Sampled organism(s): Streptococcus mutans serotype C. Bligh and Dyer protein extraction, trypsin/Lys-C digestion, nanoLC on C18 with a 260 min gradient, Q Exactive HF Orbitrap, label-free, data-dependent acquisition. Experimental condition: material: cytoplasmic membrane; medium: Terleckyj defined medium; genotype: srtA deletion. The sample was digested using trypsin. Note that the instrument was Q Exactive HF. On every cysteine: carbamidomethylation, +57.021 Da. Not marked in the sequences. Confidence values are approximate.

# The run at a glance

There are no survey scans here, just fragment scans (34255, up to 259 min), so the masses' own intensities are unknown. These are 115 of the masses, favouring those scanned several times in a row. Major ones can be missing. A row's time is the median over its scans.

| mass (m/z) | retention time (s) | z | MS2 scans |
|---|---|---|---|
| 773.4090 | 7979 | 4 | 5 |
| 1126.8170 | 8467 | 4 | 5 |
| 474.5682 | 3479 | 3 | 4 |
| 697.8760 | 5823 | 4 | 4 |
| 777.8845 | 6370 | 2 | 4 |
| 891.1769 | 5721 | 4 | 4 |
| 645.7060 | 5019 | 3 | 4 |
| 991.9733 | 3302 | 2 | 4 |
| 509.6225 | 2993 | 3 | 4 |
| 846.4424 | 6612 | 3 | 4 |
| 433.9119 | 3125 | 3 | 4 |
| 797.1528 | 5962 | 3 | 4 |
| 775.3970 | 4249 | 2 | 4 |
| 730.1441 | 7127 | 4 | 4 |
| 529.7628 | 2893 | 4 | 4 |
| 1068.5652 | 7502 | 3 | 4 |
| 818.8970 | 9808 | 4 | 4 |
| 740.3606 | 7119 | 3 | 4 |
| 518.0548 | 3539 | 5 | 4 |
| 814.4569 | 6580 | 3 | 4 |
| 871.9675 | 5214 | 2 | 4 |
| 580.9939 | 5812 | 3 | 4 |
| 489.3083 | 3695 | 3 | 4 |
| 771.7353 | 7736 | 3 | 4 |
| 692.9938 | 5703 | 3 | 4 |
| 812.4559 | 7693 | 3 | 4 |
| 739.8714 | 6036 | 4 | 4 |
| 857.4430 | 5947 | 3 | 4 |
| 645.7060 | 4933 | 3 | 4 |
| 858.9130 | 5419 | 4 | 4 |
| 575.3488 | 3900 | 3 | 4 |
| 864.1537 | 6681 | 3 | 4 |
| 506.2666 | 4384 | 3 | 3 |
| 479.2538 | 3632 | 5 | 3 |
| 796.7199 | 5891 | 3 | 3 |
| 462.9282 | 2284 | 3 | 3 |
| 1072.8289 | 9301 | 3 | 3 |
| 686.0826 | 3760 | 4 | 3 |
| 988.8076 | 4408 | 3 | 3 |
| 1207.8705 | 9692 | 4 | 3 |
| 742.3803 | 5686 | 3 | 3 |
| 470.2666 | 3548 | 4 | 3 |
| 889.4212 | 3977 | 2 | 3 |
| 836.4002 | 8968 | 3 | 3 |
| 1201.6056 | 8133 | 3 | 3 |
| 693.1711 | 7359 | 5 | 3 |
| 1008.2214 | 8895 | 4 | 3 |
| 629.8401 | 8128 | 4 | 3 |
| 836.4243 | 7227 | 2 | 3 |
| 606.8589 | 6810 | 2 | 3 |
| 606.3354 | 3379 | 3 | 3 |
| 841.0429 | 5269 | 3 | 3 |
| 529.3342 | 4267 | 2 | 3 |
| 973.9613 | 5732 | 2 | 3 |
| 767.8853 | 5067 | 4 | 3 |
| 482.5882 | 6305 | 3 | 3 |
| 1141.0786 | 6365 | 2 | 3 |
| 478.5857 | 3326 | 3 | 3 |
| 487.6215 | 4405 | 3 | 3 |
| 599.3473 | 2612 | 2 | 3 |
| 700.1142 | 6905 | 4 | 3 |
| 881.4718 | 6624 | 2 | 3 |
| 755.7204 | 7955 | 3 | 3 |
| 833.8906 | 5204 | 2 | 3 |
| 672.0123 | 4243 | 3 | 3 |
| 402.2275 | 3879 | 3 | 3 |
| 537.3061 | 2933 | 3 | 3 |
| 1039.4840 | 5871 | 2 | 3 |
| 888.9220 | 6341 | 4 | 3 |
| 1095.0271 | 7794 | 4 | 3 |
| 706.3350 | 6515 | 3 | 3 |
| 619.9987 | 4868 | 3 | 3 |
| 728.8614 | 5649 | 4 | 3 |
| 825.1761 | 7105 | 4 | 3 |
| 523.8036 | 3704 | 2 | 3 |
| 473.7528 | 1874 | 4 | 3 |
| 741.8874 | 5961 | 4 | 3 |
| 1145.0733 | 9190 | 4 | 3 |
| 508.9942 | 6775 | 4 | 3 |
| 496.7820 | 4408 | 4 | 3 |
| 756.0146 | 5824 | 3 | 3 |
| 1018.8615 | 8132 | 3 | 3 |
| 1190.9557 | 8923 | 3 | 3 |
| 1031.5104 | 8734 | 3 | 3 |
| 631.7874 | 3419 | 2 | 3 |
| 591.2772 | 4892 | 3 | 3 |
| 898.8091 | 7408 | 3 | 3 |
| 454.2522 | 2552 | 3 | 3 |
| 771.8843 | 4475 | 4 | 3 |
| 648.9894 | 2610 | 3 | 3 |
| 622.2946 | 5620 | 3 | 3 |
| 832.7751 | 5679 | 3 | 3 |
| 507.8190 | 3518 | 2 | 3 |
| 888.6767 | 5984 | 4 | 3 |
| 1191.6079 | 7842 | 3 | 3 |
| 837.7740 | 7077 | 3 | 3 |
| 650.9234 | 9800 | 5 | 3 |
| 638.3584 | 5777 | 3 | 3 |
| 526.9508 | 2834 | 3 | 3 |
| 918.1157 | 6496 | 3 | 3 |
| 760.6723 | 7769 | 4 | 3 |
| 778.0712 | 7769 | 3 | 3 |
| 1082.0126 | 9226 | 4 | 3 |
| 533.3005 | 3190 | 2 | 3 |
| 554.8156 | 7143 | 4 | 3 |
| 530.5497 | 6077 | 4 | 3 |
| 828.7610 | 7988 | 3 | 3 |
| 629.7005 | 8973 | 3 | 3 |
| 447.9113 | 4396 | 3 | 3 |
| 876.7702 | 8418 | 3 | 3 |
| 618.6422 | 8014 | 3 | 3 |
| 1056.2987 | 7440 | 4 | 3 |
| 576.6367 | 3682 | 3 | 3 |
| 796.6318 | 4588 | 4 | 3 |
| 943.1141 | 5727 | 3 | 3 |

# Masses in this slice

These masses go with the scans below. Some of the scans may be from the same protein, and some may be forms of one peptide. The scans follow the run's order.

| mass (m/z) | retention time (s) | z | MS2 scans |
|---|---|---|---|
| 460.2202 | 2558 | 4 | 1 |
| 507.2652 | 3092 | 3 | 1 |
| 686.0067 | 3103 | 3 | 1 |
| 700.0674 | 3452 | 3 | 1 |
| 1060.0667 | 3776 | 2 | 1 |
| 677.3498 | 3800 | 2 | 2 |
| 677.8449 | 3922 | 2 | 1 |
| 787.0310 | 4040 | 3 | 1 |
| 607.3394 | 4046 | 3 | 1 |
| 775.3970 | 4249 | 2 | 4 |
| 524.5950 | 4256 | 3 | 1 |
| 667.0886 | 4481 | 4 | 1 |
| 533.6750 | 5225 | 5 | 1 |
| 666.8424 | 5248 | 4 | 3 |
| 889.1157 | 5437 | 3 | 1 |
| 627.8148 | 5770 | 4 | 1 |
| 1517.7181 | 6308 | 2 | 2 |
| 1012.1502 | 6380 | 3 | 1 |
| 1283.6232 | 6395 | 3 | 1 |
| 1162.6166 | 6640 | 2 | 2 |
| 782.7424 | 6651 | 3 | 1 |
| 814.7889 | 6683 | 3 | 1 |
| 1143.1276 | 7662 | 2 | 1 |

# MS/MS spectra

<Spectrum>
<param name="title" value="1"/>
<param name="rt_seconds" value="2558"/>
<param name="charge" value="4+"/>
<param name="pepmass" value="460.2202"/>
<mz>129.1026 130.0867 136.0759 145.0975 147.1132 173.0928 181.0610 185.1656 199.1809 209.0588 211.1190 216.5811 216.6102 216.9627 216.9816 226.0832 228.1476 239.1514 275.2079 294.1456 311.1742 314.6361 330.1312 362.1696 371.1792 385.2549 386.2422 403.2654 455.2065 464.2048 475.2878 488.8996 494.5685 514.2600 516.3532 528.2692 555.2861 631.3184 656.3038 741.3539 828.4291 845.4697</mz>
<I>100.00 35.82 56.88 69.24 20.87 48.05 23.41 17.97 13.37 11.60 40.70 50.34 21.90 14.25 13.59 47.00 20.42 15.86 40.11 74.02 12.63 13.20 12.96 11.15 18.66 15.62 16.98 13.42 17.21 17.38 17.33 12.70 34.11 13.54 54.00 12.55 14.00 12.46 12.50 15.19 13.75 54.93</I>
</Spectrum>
Candidates: not identified

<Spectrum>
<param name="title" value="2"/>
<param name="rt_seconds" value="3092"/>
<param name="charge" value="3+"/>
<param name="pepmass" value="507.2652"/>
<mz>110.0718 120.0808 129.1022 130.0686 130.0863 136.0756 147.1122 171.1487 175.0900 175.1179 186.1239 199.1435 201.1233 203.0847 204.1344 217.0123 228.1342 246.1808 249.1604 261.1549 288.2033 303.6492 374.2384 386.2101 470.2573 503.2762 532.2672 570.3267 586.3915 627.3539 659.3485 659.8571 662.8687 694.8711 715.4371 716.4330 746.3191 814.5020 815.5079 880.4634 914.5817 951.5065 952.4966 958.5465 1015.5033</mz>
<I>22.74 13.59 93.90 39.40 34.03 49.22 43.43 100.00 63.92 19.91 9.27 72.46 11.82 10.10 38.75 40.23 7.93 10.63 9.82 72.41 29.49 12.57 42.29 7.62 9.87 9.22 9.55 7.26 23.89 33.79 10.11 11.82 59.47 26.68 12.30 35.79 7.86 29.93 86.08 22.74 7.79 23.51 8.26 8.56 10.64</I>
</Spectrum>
Candidates: {"MAGMRPIM[Oxidation]LELGGK": "70%", "MAGM[Oxidation]RPIMLELGGK": "25%"}
Annotated peaks (first sequence):
147.11,y1
204.13,y2
261.15,y3
374.24,y4
503.28,y5
659.35,y12^2
694.87,y13^2
203.08,b2
129.10,y1-H2O
130.09,y1-NH3
186.12,y2-H2O
627.35,y12-CH4SO^2
662.87,y13-CH4SO^2
175.09,a2
228.13,int LGG

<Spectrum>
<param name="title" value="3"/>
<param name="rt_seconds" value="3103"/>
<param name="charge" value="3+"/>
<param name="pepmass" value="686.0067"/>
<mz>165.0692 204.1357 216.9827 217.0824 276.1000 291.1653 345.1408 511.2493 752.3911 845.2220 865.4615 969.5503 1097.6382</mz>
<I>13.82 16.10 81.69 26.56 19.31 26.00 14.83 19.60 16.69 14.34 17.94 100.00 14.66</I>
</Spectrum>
Candidates: {"TDVGHTDISHQLLQGYSGK": "90%"}
Annotated peaks:
204.14,y2
291.17,y3
511.25,y5
752.39,y7
865.46,y8
217.08,b2

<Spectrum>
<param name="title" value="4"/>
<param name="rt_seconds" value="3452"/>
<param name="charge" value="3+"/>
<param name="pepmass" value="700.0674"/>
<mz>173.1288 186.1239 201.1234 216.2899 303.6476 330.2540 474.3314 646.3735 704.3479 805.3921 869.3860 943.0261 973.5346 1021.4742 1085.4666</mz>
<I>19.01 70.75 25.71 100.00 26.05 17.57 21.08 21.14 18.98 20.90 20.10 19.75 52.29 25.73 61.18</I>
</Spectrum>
Candidates: {"NVQLKDVSIKNNVGDITIK": "60%"}
Annotated peaks:
474.33,y4
646.37,y6
973.53,y9
943.03,y17^2
186.12,a2

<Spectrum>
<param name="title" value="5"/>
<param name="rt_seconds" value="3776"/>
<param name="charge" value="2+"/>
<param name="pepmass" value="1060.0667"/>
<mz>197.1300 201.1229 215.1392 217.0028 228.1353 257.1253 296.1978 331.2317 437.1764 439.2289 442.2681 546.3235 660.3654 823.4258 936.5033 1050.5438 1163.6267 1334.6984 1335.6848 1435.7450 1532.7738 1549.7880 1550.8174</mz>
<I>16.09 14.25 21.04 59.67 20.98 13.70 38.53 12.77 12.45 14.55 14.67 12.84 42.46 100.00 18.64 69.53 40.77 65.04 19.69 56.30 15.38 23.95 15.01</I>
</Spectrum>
Candidates: {"ITVQQNTGNLNIYNSQIAK": "90%"}
Annotated peaks:
331.23,y3
546.32,y5
660.37,y6
823.43,y7
936.50,y8
1050.54,y9
1163.63,y10
1334.70,y12
1435.75,y13
1549.79,y14
215.14,b2
442.27,b4
201.12,y2-NH3
1532.77,y14-NH3
197.13,b2-H2O
296.20,b3-H2O
228.14,int VQ
257.13,int QQ

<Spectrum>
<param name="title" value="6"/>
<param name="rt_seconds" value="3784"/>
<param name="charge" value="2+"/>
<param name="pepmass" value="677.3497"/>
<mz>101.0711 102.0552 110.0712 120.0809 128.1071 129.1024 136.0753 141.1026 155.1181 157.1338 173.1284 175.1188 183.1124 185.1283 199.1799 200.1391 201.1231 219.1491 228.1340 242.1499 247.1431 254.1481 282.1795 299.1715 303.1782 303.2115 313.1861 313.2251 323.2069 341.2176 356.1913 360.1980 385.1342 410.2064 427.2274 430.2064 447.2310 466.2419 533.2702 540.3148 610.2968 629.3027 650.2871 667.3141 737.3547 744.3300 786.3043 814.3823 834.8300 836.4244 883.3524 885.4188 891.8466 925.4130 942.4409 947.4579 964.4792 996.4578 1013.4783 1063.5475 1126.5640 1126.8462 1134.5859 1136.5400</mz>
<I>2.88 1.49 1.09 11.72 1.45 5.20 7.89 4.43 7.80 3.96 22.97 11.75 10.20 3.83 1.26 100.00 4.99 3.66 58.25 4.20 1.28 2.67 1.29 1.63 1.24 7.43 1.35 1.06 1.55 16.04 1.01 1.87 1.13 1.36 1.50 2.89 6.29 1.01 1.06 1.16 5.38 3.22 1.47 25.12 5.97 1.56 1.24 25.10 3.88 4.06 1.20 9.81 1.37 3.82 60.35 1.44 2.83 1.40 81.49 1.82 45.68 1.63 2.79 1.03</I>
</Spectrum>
Candidates: {"NIIAGAFGYSGQR": "99%"}
Annotated peaks:
175.12,y1
303.18,y2
360.20,y3
447.23,y4
610.30,y5
667.31,y6
814.38,y7
885.42,y8
942.44,y9
1013.48,y10
1126.56,y11
228.13,b2
341.22,b3
540.31,b6
430.21,y4-NH3
650.29,y6-NH3
925.41,y9-NH3
996.46,y10-NH3
323.21,b3-H2O
200.14,a2
313.23,a3
157.13,int IA-CO
185.13,int IA
242.15,int IAG
313.19,int IAGA
101.07,imm. Q
120.08,imm. F
136.08,imm. Y

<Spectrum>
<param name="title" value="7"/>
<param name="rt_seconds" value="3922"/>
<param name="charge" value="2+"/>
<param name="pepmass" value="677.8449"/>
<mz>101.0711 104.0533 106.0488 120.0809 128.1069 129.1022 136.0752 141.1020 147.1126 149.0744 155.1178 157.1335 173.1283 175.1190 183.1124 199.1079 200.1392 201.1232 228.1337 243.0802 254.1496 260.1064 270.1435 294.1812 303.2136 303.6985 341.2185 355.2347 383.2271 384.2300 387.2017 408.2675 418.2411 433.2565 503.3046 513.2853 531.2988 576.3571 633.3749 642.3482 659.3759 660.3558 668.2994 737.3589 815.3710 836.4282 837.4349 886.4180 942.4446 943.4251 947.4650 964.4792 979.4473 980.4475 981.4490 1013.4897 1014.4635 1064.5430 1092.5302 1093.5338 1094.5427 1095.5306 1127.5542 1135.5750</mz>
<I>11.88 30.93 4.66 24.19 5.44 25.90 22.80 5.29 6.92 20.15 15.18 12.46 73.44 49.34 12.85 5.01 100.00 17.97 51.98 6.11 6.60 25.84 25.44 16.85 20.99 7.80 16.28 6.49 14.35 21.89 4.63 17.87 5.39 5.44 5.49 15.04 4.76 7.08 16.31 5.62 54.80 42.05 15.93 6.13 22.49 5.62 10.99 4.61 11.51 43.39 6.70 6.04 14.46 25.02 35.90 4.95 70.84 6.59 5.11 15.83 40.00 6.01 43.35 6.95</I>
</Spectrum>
Relative to scan 6, this peptide measures about 0.99 Da heavier. Recurring here: scan 6's b2, b3 and y1. Shifted by that mass: that scan's y6 to 668.30, y7 to 815.37, y8 to 886.42, y9 to 943.43, y10 to 1014.46.
Candidates: {"NIIAGAFGYSGQ[Deamidated]R": "95%"}
Annotated peaks:
175.12,y1
668.30,y6
815.37,y7
886.42,y8
943.43,y9
1014.46,y10
1127.55,y11
228.13,b2
341.22,b3
200.14,a2
355.23,int IIAG
120.08,imm. F
136.08,imm. Y

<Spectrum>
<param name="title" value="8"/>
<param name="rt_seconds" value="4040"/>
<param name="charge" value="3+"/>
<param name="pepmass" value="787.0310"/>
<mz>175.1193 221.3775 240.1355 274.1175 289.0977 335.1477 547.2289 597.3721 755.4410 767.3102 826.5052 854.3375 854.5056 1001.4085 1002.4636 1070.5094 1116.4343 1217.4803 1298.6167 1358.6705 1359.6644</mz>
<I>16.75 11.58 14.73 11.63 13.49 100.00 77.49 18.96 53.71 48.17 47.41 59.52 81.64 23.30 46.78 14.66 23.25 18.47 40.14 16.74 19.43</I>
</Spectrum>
Candidates: {"IRDIVTGVCQTDFSGYPDCR": "99%"}
Annotated peaks:
175.12,y1
335.15,y2
547.23,y4
274.12,y4^2
767.31,y6
854.34,y7
1001.41,y8
1116.43,y9
1217.48,y10
597.37,b5
755.44,b7
854.51,b8
1358.67,b12
826.51,a8
289.10,int CQ
1359.66,b12 13C

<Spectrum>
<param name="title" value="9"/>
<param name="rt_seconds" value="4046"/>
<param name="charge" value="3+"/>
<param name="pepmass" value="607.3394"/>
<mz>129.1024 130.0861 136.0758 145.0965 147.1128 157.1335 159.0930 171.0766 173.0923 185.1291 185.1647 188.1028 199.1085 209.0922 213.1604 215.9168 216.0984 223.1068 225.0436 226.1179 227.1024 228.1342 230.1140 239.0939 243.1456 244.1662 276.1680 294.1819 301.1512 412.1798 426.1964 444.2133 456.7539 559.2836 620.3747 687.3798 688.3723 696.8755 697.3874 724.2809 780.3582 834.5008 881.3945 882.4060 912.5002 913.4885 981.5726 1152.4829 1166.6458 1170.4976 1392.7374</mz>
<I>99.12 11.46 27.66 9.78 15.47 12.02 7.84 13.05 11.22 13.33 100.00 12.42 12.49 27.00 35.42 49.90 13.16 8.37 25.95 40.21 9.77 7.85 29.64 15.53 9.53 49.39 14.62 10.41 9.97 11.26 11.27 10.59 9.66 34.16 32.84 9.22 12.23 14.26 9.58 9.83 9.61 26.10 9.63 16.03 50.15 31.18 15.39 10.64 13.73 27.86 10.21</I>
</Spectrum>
Candidates: {"VINTPEGQFTITFKPK": "99%"}
Annotated peaks:
147.11,y1
244.17,y2
620.37,y5
834.50,y7
981.57,y8
1166.65,y10
1392.74,y12
696.88,y12^2
213.16,b2
129.10,y1-H2O
130.09,y1-NH3
688.37,y12-NH3^2
185.16,a2
412.18,int PEGQ

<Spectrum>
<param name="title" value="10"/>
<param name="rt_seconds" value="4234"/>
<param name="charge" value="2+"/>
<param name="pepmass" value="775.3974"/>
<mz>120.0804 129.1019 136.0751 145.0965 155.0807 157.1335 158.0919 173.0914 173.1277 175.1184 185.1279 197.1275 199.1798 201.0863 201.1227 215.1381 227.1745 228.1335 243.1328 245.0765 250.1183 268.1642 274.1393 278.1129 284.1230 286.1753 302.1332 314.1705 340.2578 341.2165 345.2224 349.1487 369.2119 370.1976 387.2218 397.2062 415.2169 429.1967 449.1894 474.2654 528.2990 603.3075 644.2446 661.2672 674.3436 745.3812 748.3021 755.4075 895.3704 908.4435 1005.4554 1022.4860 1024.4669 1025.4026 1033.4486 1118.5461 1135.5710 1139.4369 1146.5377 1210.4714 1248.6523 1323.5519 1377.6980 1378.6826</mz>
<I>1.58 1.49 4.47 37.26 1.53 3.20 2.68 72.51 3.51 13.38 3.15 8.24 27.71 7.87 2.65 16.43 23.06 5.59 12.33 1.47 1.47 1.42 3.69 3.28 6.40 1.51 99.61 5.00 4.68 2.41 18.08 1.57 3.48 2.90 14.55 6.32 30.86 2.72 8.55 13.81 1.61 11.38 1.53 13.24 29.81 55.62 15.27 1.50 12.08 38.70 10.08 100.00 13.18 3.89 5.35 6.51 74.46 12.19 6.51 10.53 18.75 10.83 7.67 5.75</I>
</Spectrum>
Candidates: {"TAEIINYAAEEGLR": "99%"}
Annotated peaks:
175.12,y1
345.22,y3
474.27,y4
603.31,y5
674.34,y6
745.38,y7
908.44,y8
1022.49,y9
1135.57,y10
1248.65,y11
1377.70,y12
173.09,b2
302.13,b3
415.22,b4
528.30,b5
158.09,y1-NH3
1005.46,y9-NH3
1118.55,y10-NH3
155.08,b2-H2O
284.12,b3-H2O
397.21,b4-H2O
145.10,a2
274.14,a3
387.22,a4
199.18,int II-CO
201.09,int AE
215.14,int EI-CO
227.17,int II
228.13,int IN
243.13,int EI
250.12,int NY-CO
278.11,int NY
314.17,int AEI
341.22,int IIN
349.15,int NYA
429.20,int EEGL
136.08,imm. Y

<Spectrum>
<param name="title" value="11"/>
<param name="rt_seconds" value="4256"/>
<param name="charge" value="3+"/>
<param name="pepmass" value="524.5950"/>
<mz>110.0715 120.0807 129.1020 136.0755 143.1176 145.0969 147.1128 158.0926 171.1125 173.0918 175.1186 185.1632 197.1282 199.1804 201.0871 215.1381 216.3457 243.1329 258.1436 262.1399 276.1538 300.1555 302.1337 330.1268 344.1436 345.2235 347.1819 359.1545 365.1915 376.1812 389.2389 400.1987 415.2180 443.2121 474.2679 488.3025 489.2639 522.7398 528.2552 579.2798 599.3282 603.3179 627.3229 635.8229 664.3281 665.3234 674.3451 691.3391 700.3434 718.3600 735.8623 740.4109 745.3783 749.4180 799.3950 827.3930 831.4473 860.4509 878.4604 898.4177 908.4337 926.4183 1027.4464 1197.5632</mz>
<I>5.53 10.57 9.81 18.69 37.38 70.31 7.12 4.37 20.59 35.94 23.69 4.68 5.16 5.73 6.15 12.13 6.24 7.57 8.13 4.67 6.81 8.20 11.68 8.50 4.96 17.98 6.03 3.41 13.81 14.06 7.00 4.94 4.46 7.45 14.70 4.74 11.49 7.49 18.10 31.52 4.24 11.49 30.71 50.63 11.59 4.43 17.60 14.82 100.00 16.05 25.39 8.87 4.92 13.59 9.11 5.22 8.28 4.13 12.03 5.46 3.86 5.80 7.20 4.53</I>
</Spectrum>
Candidates: unidentified

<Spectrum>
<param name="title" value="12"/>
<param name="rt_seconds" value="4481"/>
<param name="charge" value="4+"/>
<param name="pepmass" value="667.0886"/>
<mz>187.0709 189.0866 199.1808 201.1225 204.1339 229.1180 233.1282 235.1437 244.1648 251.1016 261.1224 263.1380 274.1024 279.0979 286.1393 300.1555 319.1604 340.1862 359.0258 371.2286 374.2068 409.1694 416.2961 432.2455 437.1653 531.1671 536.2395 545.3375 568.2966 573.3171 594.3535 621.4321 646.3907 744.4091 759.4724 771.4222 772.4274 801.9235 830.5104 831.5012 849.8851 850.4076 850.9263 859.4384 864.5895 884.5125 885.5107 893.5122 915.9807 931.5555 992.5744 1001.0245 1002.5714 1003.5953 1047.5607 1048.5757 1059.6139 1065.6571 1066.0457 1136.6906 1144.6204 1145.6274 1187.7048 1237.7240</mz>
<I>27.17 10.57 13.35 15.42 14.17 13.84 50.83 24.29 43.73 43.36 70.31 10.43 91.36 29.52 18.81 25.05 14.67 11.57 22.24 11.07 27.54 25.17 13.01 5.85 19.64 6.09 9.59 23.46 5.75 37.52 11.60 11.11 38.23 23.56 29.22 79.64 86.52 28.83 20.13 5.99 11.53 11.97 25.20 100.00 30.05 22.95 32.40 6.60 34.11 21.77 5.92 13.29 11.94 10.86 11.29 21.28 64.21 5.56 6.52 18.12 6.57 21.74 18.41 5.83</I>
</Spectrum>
Candidates: {"SADYVEGLIN[Deamidated]DANDKGATALTEIKR": "99%"}
Annotated peaks:
416.30,y3
545.34,y4
646.39,y5
759.47,y6
830.51,y7
931.56,y8
1059.61,y10
1187.70,y11
594.35,y11^2
744.41,y14^2
801.92,y15^2
859.44,y16^2
915.98,y17^2
1001.02,y19^2
274.10,b3
437.17,b4
536.24,b5
371.23,y6-H2O^2
850.93,y16-NH3^2
409.17,a4
286.14,int VEG
300.16,int EGL

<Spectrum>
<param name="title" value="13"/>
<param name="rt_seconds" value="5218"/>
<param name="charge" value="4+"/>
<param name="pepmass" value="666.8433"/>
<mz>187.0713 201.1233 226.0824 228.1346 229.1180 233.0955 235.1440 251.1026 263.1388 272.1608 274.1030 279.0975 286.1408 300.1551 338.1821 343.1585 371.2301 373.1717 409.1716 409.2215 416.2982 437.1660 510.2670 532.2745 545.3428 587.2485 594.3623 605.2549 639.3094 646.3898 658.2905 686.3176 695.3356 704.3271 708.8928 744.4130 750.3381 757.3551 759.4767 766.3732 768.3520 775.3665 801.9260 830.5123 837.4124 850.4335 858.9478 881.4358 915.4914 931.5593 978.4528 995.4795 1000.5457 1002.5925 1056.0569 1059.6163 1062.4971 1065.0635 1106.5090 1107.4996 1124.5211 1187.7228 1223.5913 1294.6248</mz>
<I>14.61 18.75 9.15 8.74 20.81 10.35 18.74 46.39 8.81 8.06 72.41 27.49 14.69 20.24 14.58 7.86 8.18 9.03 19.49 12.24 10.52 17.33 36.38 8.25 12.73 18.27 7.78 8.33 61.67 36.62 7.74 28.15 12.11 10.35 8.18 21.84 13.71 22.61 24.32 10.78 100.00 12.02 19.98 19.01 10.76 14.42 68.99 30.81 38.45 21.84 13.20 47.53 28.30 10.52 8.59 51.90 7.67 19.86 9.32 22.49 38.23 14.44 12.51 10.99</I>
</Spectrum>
Against scan 12, the neutral mass is about 0.98 Da lighter. Shared peaks include that scan's y6, y7, y8, y10, y11, y11^2, y14^2 and y15^2. Shifted by that mass, divided by the ion's charge: scan 12's y16^2 to 858.95, y17^2 to 915.49, y19^2 to 1000.55.
Candidates: {"SADYVEGLINDANDKGATALTEIKR": "99%"}
Annotated peaks:
416.30,y3
545.34,y4
646.39,y5
759.48,y6
830.51,y7
931.56,y8
1002.59,y9
1059.62,y10
1187.72,y11
594.36,y11^2
708.89,y13^2
744.41,y14^2
801.93,y15^2
858.95,y16^2
915.49,y17^2
1000.55,y19^2
1065.06,y20^2
274.10,b3
437.17,b4
1062.50,b10
371.23,y6-H2O^2
850.43,y16-NH3^2
1056.06,y20-H2O^2
409.17,a4
286.14,int VEG
300.16,int EGL
343.16,int IND

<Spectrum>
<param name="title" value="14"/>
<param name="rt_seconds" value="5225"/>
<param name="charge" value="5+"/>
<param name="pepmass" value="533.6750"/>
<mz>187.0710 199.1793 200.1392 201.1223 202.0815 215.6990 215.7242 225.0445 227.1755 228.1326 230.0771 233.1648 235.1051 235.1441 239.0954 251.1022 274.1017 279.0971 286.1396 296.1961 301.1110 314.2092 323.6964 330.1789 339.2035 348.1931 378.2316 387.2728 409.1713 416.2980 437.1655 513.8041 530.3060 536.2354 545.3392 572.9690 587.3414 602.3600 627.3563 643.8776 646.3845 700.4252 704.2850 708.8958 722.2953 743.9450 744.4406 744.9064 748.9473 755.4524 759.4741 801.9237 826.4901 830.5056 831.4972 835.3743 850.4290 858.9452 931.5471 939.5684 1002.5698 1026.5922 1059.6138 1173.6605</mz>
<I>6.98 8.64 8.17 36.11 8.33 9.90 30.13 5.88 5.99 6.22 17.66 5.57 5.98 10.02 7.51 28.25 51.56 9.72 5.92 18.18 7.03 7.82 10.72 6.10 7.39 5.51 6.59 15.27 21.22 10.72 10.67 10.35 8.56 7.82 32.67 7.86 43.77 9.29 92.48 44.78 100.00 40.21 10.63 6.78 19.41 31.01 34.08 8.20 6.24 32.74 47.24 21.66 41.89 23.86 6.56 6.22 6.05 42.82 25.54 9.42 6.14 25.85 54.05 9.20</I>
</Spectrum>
The same neutral mass as scan 13, in a different charge state and at about the same time. Recurring here: that scan's y5, y6, y7, y8, y10, y13^2, y15^2 and y16^2.
Candidates: {"SADYVEGLINDANDKGATALTEIKR": "99%"}
Annotated peaks:
416.30,y3
545.34,y4
646.38,y5
323.70,y5^2
759.47,y6
830.51,y7
931.55,y8
1059.61,y10
530.31,y10^2
708.90,y13^2
801.92,y15^2
858.95,y16^2
572.97,y16^3
274.10,b3
437.17,b4
536.24,b5
722.30,b7
835.37,b8
200.14,y3-NH3^2
850.43,y16-NH3^2
704.29,b7-H2O
409.17,a4
187.07,int AD
199.18,int LI-CO
202.08,int ND-CO
227.18,int LI
228.13,int IN
230.08,int ND
251.10,int DY-CO
279.10,int DY
286.14,int VEG
301.11,int NDA

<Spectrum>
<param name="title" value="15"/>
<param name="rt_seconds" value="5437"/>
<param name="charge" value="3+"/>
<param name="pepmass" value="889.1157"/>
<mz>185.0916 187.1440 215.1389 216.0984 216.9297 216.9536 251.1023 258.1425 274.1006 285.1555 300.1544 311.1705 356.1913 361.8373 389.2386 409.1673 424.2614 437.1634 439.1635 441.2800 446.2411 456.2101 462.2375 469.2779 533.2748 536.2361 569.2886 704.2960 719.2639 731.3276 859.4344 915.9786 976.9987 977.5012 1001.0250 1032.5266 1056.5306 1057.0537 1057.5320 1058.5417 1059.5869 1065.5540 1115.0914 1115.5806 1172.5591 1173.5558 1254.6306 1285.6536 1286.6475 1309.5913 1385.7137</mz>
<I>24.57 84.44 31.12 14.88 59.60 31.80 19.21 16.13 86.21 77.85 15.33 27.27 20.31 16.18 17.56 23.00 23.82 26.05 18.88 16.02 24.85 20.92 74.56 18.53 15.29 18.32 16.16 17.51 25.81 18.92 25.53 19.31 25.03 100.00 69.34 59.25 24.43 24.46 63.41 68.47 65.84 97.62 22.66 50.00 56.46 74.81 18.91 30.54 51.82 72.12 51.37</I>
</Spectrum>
Candidates: {"SADYVEGLINDAN[Deamidated]DKGATALTEIKR": "40%", "SADYVEGLIN[Deamidated]DANDKGATALTEIKR": "35%"}
Annotated peaks (first sequence):
859.43,y16^2
915.98,y17^2
1001.03,y19^2
1065.55,y20^2
1115.09,y21^2
274.10,b3
437.16,b4
536.24,b5
1056.53,y20-H2O^2
1057.05,y20-NH3^2
704.30,b7-H2O
1173.56,b23-NH3^2
409.17,a4
300.15,int EGL

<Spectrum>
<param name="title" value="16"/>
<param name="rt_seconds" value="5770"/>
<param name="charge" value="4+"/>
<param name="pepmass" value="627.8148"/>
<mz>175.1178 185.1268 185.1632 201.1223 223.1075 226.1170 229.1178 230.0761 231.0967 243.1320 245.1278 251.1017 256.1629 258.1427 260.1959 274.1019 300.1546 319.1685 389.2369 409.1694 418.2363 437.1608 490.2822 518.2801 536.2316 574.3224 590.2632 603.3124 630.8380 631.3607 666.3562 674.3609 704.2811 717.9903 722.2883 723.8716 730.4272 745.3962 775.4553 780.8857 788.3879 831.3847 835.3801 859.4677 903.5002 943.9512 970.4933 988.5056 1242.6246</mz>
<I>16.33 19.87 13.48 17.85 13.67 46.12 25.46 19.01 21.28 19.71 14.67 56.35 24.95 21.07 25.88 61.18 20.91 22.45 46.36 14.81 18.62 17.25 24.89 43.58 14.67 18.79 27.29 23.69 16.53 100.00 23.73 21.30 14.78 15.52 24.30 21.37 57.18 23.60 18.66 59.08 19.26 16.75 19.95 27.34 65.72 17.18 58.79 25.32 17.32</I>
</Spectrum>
Relative to scan 14, this peptide measures about 156.11 Da lighter. Shared peaks include that scan's b3, b4, b5, b7 and b8. Shifted by that mass: scan 14's y3 to 260.20 (y2 here), y4 to 389.24 (y3 here), y5 to 490.28 (y4 here), y8 to 775.46 (y7 here), y10 to 903.50 (y9 here).
Candidates: {"SADYVEGLINDANDKGATALTEIK": "99%"}
Annotated peaks:
260.20,y2
389.24,y3
490.28,y4
775.46,y7
903.50,y9
630.84,y12^2
666.36,y13^2
723.87,y14^2
780.89,y15^2
274.10,b3
437.16,b4
536.23,b5
722.29,b7
835.38,b8
704.28,b7-H2O
409.17,a4
300.15,int EGL

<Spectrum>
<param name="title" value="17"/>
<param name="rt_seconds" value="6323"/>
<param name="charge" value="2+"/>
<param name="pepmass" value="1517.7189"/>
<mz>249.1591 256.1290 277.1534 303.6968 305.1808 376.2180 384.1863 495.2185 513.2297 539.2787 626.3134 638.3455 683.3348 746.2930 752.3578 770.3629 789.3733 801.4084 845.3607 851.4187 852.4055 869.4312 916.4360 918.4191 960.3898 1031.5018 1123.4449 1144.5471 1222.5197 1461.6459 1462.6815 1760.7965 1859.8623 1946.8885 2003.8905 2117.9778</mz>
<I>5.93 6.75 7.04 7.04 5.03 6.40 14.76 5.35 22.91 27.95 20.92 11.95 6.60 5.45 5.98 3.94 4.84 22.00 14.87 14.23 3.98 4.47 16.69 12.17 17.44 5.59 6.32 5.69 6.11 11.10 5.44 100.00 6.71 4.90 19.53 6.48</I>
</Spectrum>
Candidates: {"IYEPASGAELGSVPAMSTEEVDYVYASAK": "99%"}
Annotated peaks:
305.18,y3
376.22,y4
539.28,y5
638.35,y6
801.41,y7
916.44,y8
1144.55,y10
1760.80,y16
1859.86,y17
1946.89,y18
277.15,b2
789.37,b8
918.42,b9
1031.50,b10
249.16,a2
256.13,int PAS
384.19,int PASGA
513.23,int PASGAE

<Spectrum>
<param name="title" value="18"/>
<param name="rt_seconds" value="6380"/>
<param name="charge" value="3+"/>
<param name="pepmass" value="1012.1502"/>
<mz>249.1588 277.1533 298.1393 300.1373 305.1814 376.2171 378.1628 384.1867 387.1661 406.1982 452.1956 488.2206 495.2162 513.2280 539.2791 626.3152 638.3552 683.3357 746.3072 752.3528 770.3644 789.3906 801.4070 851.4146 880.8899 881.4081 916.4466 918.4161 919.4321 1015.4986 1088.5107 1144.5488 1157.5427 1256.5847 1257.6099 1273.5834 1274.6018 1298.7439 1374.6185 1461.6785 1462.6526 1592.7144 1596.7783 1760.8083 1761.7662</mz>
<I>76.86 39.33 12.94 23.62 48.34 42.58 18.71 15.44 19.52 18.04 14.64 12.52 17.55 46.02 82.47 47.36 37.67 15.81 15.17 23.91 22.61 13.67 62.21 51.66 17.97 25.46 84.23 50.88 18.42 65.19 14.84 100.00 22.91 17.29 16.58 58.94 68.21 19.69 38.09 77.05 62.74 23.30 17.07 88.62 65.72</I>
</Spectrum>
The same neutral mass as scan 17, in a different charge state. Recurring here: that scan's y3, y4, y5, y6, y7, y8, y10 and y16.
Candidates: {"IYEPASGAELGSVPAMSTEEVDYVYASAK": "99%"}
Annotated peaks:
305.18,y3
376.22,y4
539.28,y5
638.36,y6
801.41,y7
916.45,y8
1015.50,y9
1144.55,y10
1273.58,y11
1374.62,y12
1461.68,y13
1592.71,y14
1760.81,y16
880.89,y16^2
277.15,b2
406.20,b3
789.39,b8
918.42,b9
1088.51,b11
1274.60,b13
1256.58,y11-NH3
1257.61,y25-H2O^2
1157.54,b12-H2O
249.16,a2
298.14,int EPA
300.14,int PAM
378.16,int VDY
384.19,int PASGA
387.17,int PAMS
513.23,int PASGAE

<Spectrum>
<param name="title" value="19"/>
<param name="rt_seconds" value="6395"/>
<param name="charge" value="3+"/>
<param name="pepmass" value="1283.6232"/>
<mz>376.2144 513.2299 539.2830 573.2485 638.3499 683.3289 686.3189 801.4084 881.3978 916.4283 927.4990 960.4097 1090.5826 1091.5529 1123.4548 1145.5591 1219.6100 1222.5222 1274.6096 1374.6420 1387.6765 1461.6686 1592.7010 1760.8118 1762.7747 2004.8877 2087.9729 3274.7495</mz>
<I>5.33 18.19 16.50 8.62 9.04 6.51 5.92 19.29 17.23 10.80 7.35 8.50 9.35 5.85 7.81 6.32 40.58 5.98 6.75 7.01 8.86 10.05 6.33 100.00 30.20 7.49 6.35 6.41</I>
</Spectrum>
Candidates: {"LSENEIKIYEPASGAELGSVPAMSTEEVDYVYASAK at M+1": "90%"}
Annotated peaks:
376.21,y4
539.28,y5
638.35,y6
801.41,y7
916.43,y8
1374.64,y12
1461.67,y13
1592.70,y14
1760.81,y16
573.25,b5
686.32,b6
927.50,b8
1090.58,b9
1219.61,b10
1387.68,b12
513.23,int PASGAE

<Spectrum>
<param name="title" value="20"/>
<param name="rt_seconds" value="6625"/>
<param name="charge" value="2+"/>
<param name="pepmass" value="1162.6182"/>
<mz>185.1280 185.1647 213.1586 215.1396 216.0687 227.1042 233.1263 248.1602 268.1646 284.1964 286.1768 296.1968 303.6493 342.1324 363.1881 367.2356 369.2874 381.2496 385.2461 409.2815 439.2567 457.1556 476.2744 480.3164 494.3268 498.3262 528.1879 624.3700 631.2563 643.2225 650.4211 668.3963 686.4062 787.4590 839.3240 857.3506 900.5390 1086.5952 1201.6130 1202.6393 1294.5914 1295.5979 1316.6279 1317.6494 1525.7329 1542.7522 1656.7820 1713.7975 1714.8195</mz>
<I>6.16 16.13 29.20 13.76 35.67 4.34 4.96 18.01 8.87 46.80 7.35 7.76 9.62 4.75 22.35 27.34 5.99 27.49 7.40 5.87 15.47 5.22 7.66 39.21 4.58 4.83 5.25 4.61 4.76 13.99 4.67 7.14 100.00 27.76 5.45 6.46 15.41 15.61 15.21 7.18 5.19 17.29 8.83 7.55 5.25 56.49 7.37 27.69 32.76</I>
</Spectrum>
Candidates: {"VLALTIGNPEDDADITPLIDTK": "98%"}
Annotated peaks:
248.16,y2
363.19,y3
476.27,y4
686.41,y6
787.46,y7
900.54,y8
1086.60,y10
1201.61,y11
1542.75,y14
1656.78,y15
1713.80,y16
213.16,b2
284.20,b3
498.33,b5
668.40,y6-H2O
1525.73,y14-NH3
480.32,b5-H2O
650.42,b7-H2O
185.16,a2
185.13,int LA
215.14,int LT
227.10,int PE
268.16,int ALT-H2O
286.18,int ALT
385.25,int LTIG
439.26,int PLID
457.16,int PEDD
643.22,int PEDDAD

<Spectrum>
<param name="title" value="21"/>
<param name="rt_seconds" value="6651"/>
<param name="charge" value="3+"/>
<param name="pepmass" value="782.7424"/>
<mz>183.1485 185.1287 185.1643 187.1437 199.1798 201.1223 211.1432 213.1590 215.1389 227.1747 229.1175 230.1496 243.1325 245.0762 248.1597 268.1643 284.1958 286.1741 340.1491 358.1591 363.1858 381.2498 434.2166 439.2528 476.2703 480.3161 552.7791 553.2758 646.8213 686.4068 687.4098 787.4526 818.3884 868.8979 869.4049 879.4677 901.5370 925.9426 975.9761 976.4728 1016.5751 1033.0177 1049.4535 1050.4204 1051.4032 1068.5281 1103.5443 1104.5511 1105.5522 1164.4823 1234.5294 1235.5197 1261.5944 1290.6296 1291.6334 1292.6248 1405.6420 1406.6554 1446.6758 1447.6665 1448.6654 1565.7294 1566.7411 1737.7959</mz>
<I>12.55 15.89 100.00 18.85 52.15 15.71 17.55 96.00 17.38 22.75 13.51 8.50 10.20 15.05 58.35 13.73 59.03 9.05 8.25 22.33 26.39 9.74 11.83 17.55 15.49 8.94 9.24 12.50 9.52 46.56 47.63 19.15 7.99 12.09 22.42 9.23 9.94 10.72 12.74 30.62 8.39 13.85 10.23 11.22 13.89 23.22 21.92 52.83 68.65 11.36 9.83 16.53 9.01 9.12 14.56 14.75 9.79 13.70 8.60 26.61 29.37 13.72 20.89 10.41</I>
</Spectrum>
Candidates: {"VLALTIGNPEDDADITPLIDTK and a sodium ion in place of a proton (+21.982 Da), position not fixed by the fragments": "40%"}
Annotated peaks:
248.16,y2
363.19,y3
476.27,y4
686.41,y6
787.45,y7
213.16,b2
284.20,b3
1446.68,b14
230.15,y2-H2O
286.17,y5-H2O^2
480.32,b5-H2O
185.16,a2
439.25,int PLID

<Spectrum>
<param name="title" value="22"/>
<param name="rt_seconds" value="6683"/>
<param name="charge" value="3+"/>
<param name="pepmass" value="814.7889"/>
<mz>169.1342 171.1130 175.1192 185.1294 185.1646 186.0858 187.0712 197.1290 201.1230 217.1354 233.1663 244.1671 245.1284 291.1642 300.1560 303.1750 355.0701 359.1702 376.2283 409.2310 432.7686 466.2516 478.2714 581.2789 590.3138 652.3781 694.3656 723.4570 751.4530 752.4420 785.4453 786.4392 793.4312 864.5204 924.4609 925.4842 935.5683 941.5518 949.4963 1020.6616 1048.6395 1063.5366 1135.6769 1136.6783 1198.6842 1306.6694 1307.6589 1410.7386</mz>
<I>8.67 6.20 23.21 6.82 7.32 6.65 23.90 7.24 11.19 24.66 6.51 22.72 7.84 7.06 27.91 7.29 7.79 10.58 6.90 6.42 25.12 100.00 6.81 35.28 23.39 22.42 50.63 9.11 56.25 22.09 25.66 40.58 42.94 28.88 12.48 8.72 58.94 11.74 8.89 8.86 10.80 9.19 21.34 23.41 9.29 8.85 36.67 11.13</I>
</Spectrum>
Candidates: {"REPVGLVLAISPFNYPVN[Deamidated]LAGSK": "95%"}
Annotated peaks:
291.16,y3
590.31,y6
786.44,y8
949.50,y9
1063.54,y10
1307.66,y12
652.38,b6
751.45,b7
376.23,b7^2
864.52,b8
432.77,b8^2
935.57,b9
1048.64,b10
1135.68,b11
466.25,y9-H2O^2
1020.66,a10
169.13,int PV-CO
171.11,int GL
185.13,int LA
197.13,int PV
201.12,int IS
217.14,int PF-CO
245.13,int PF
300.16,int N[Deamidated]LA
359.17,int PFN
1136.68,b11 13C

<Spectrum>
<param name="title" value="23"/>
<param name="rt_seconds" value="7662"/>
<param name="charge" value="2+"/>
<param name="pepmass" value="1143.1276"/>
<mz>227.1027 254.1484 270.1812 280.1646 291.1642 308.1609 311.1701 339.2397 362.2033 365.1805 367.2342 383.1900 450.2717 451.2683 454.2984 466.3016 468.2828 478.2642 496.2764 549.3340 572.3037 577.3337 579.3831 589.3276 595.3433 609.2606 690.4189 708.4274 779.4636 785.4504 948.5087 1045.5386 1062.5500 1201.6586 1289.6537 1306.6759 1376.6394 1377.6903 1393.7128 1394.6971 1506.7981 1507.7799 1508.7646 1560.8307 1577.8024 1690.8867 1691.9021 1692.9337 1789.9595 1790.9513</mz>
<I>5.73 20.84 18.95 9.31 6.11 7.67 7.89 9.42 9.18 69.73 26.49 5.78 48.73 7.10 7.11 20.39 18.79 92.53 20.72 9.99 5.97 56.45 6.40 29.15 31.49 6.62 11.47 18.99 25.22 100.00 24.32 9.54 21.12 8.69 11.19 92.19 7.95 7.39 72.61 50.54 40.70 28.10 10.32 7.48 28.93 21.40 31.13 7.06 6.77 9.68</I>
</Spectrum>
Candidates: {"EPVGLVLAISPFNYPVNLAGSK": "99%"}
Annotated peaks:
291.16,y3
362.20,y4
589.33,y6
785.45,y8
948.51,y9
1062.55,y10
1306.68,y12
1393.71,y13
1506.80,y14
1577.80,y15
1690.89,y16
1789.96,y17
227.10,b2
383.19,b4
496.28,b5
595.34,b6
708.43,b7
779.46,b8
572.30,y6-NH3
1045.54,y10-NH3
1289.65,y12-NH3
1560.83,y15-NH3
308.16,b3-H2O
365.18,b4-H2O
478.26,b5-H2O
577.33,b6-H2O
690.42,b7-H2O
468.28,a5
254.15,int PVG
270.18,int VGL
311.17,int PVN
367.23,int PVGL
466.30,int PVGLV
579.38,int PVGLVL
1691.90,y16 13C
1790.95,y17 13C

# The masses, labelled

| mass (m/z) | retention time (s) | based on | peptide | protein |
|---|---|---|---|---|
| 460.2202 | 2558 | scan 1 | unlabelled | - |
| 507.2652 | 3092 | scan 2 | MAGMRPIM[Oxidation]LELGGK (site uncertain) | gapN |
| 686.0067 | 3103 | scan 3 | TDVGHTDISHQLLQGYSGK | DUF4097 family beta strand repeat protein (A0AAX1K2D8) |
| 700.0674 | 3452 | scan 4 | NVQLKDVSIKNNVGDITIK (uncertain) | DUF4097 family beta strand repeat protein (A0AAX1K2D8), if the peptide is right |
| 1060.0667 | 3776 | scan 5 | ITVQQNTGNLNIYNSQIAK | DUF4097 family beta strand repeat protein (A0AAX1K2D8) |
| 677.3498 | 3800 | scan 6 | NIIAGAFGYSGQR | gapN |
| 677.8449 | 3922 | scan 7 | NIIAGAFGYSGQ[Deamidated]R | gapN |
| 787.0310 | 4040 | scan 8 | IRDIVTGVCQTDFSGYPDCR | queC |
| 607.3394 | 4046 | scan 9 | VINTPEGQFTITFKPK | Hemerythrin-like domain-containing protein (Q8DU08) |
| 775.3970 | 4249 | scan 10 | TAEIINYAAEEGLR | gapN |
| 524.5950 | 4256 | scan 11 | unlabelled | - |
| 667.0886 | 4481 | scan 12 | SADYVEGLIN[Deamidated]DANDKGATALTEIKR | a variant or close relative of gapN |
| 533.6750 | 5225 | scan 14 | SADYVEGLINDANDKGATALTEIKR | a variant or close relative of gapN |
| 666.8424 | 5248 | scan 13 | SADYVEGLINDANDKGATALTEIKR | a variant or close relative of gapN |
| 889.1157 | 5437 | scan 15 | SADYVEGLINDAN[Deamidated]DKGATALTEIKR (only a guess) | a variant or close relative of gapN, if the peptide is right |
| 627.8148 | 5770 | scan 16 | SADYVEGLINDANDKGATALTEIK | a variant or close relative of gapN |
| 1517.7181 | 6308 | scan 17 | IYEPASGAELGSVPAMSTEEVDYVYASAK | gapN |
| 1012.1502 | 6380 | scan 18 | IYEPASGAELGSVPAMSTEEVDYVYASAK | gapN |
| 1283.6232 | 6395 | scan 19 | LSENEIKIYEPASGAELGSVPAMSTEEVDYVYASAK at M+1 | gapN |
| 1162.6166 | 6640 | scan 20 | VLALTIGNPEDDADITPLIDTK | gapN |
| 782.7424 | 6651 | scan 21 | VLALTIGNPEDDADITPLIDTK with a sodium ion in place of a proton (+21.982 Da) (unlocalised) (only a guess) | gapN, if the peptide is right |
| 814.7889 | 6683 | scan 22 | REPVGLVLAISPFNYPVN[Deamidated]LAGSK | gapN |
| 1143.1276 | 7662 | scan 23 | EPVGLVLAISPFNYPVNLAGSK | gapN |

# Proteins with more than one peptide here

- Scans 2, 6, 7, 10, 12, 13, 14, 16, 17, 18, 19, 20, 22 and 23: 10 peptides of NADP-dependent glyceraldehyde-3-phosphate dehydrogenase (gapN, Q59931) or of its close relatives. Scans 15 and 21 may belong here too.
- Scans 3 and 5: 2 peptides of DUF4097 family beta strand repeat protein (IGS65_000250, A0AAX1K2D8). These scans cover residues 157-175 and 242-260 of its 275 residues. Scan 4 may belong here too.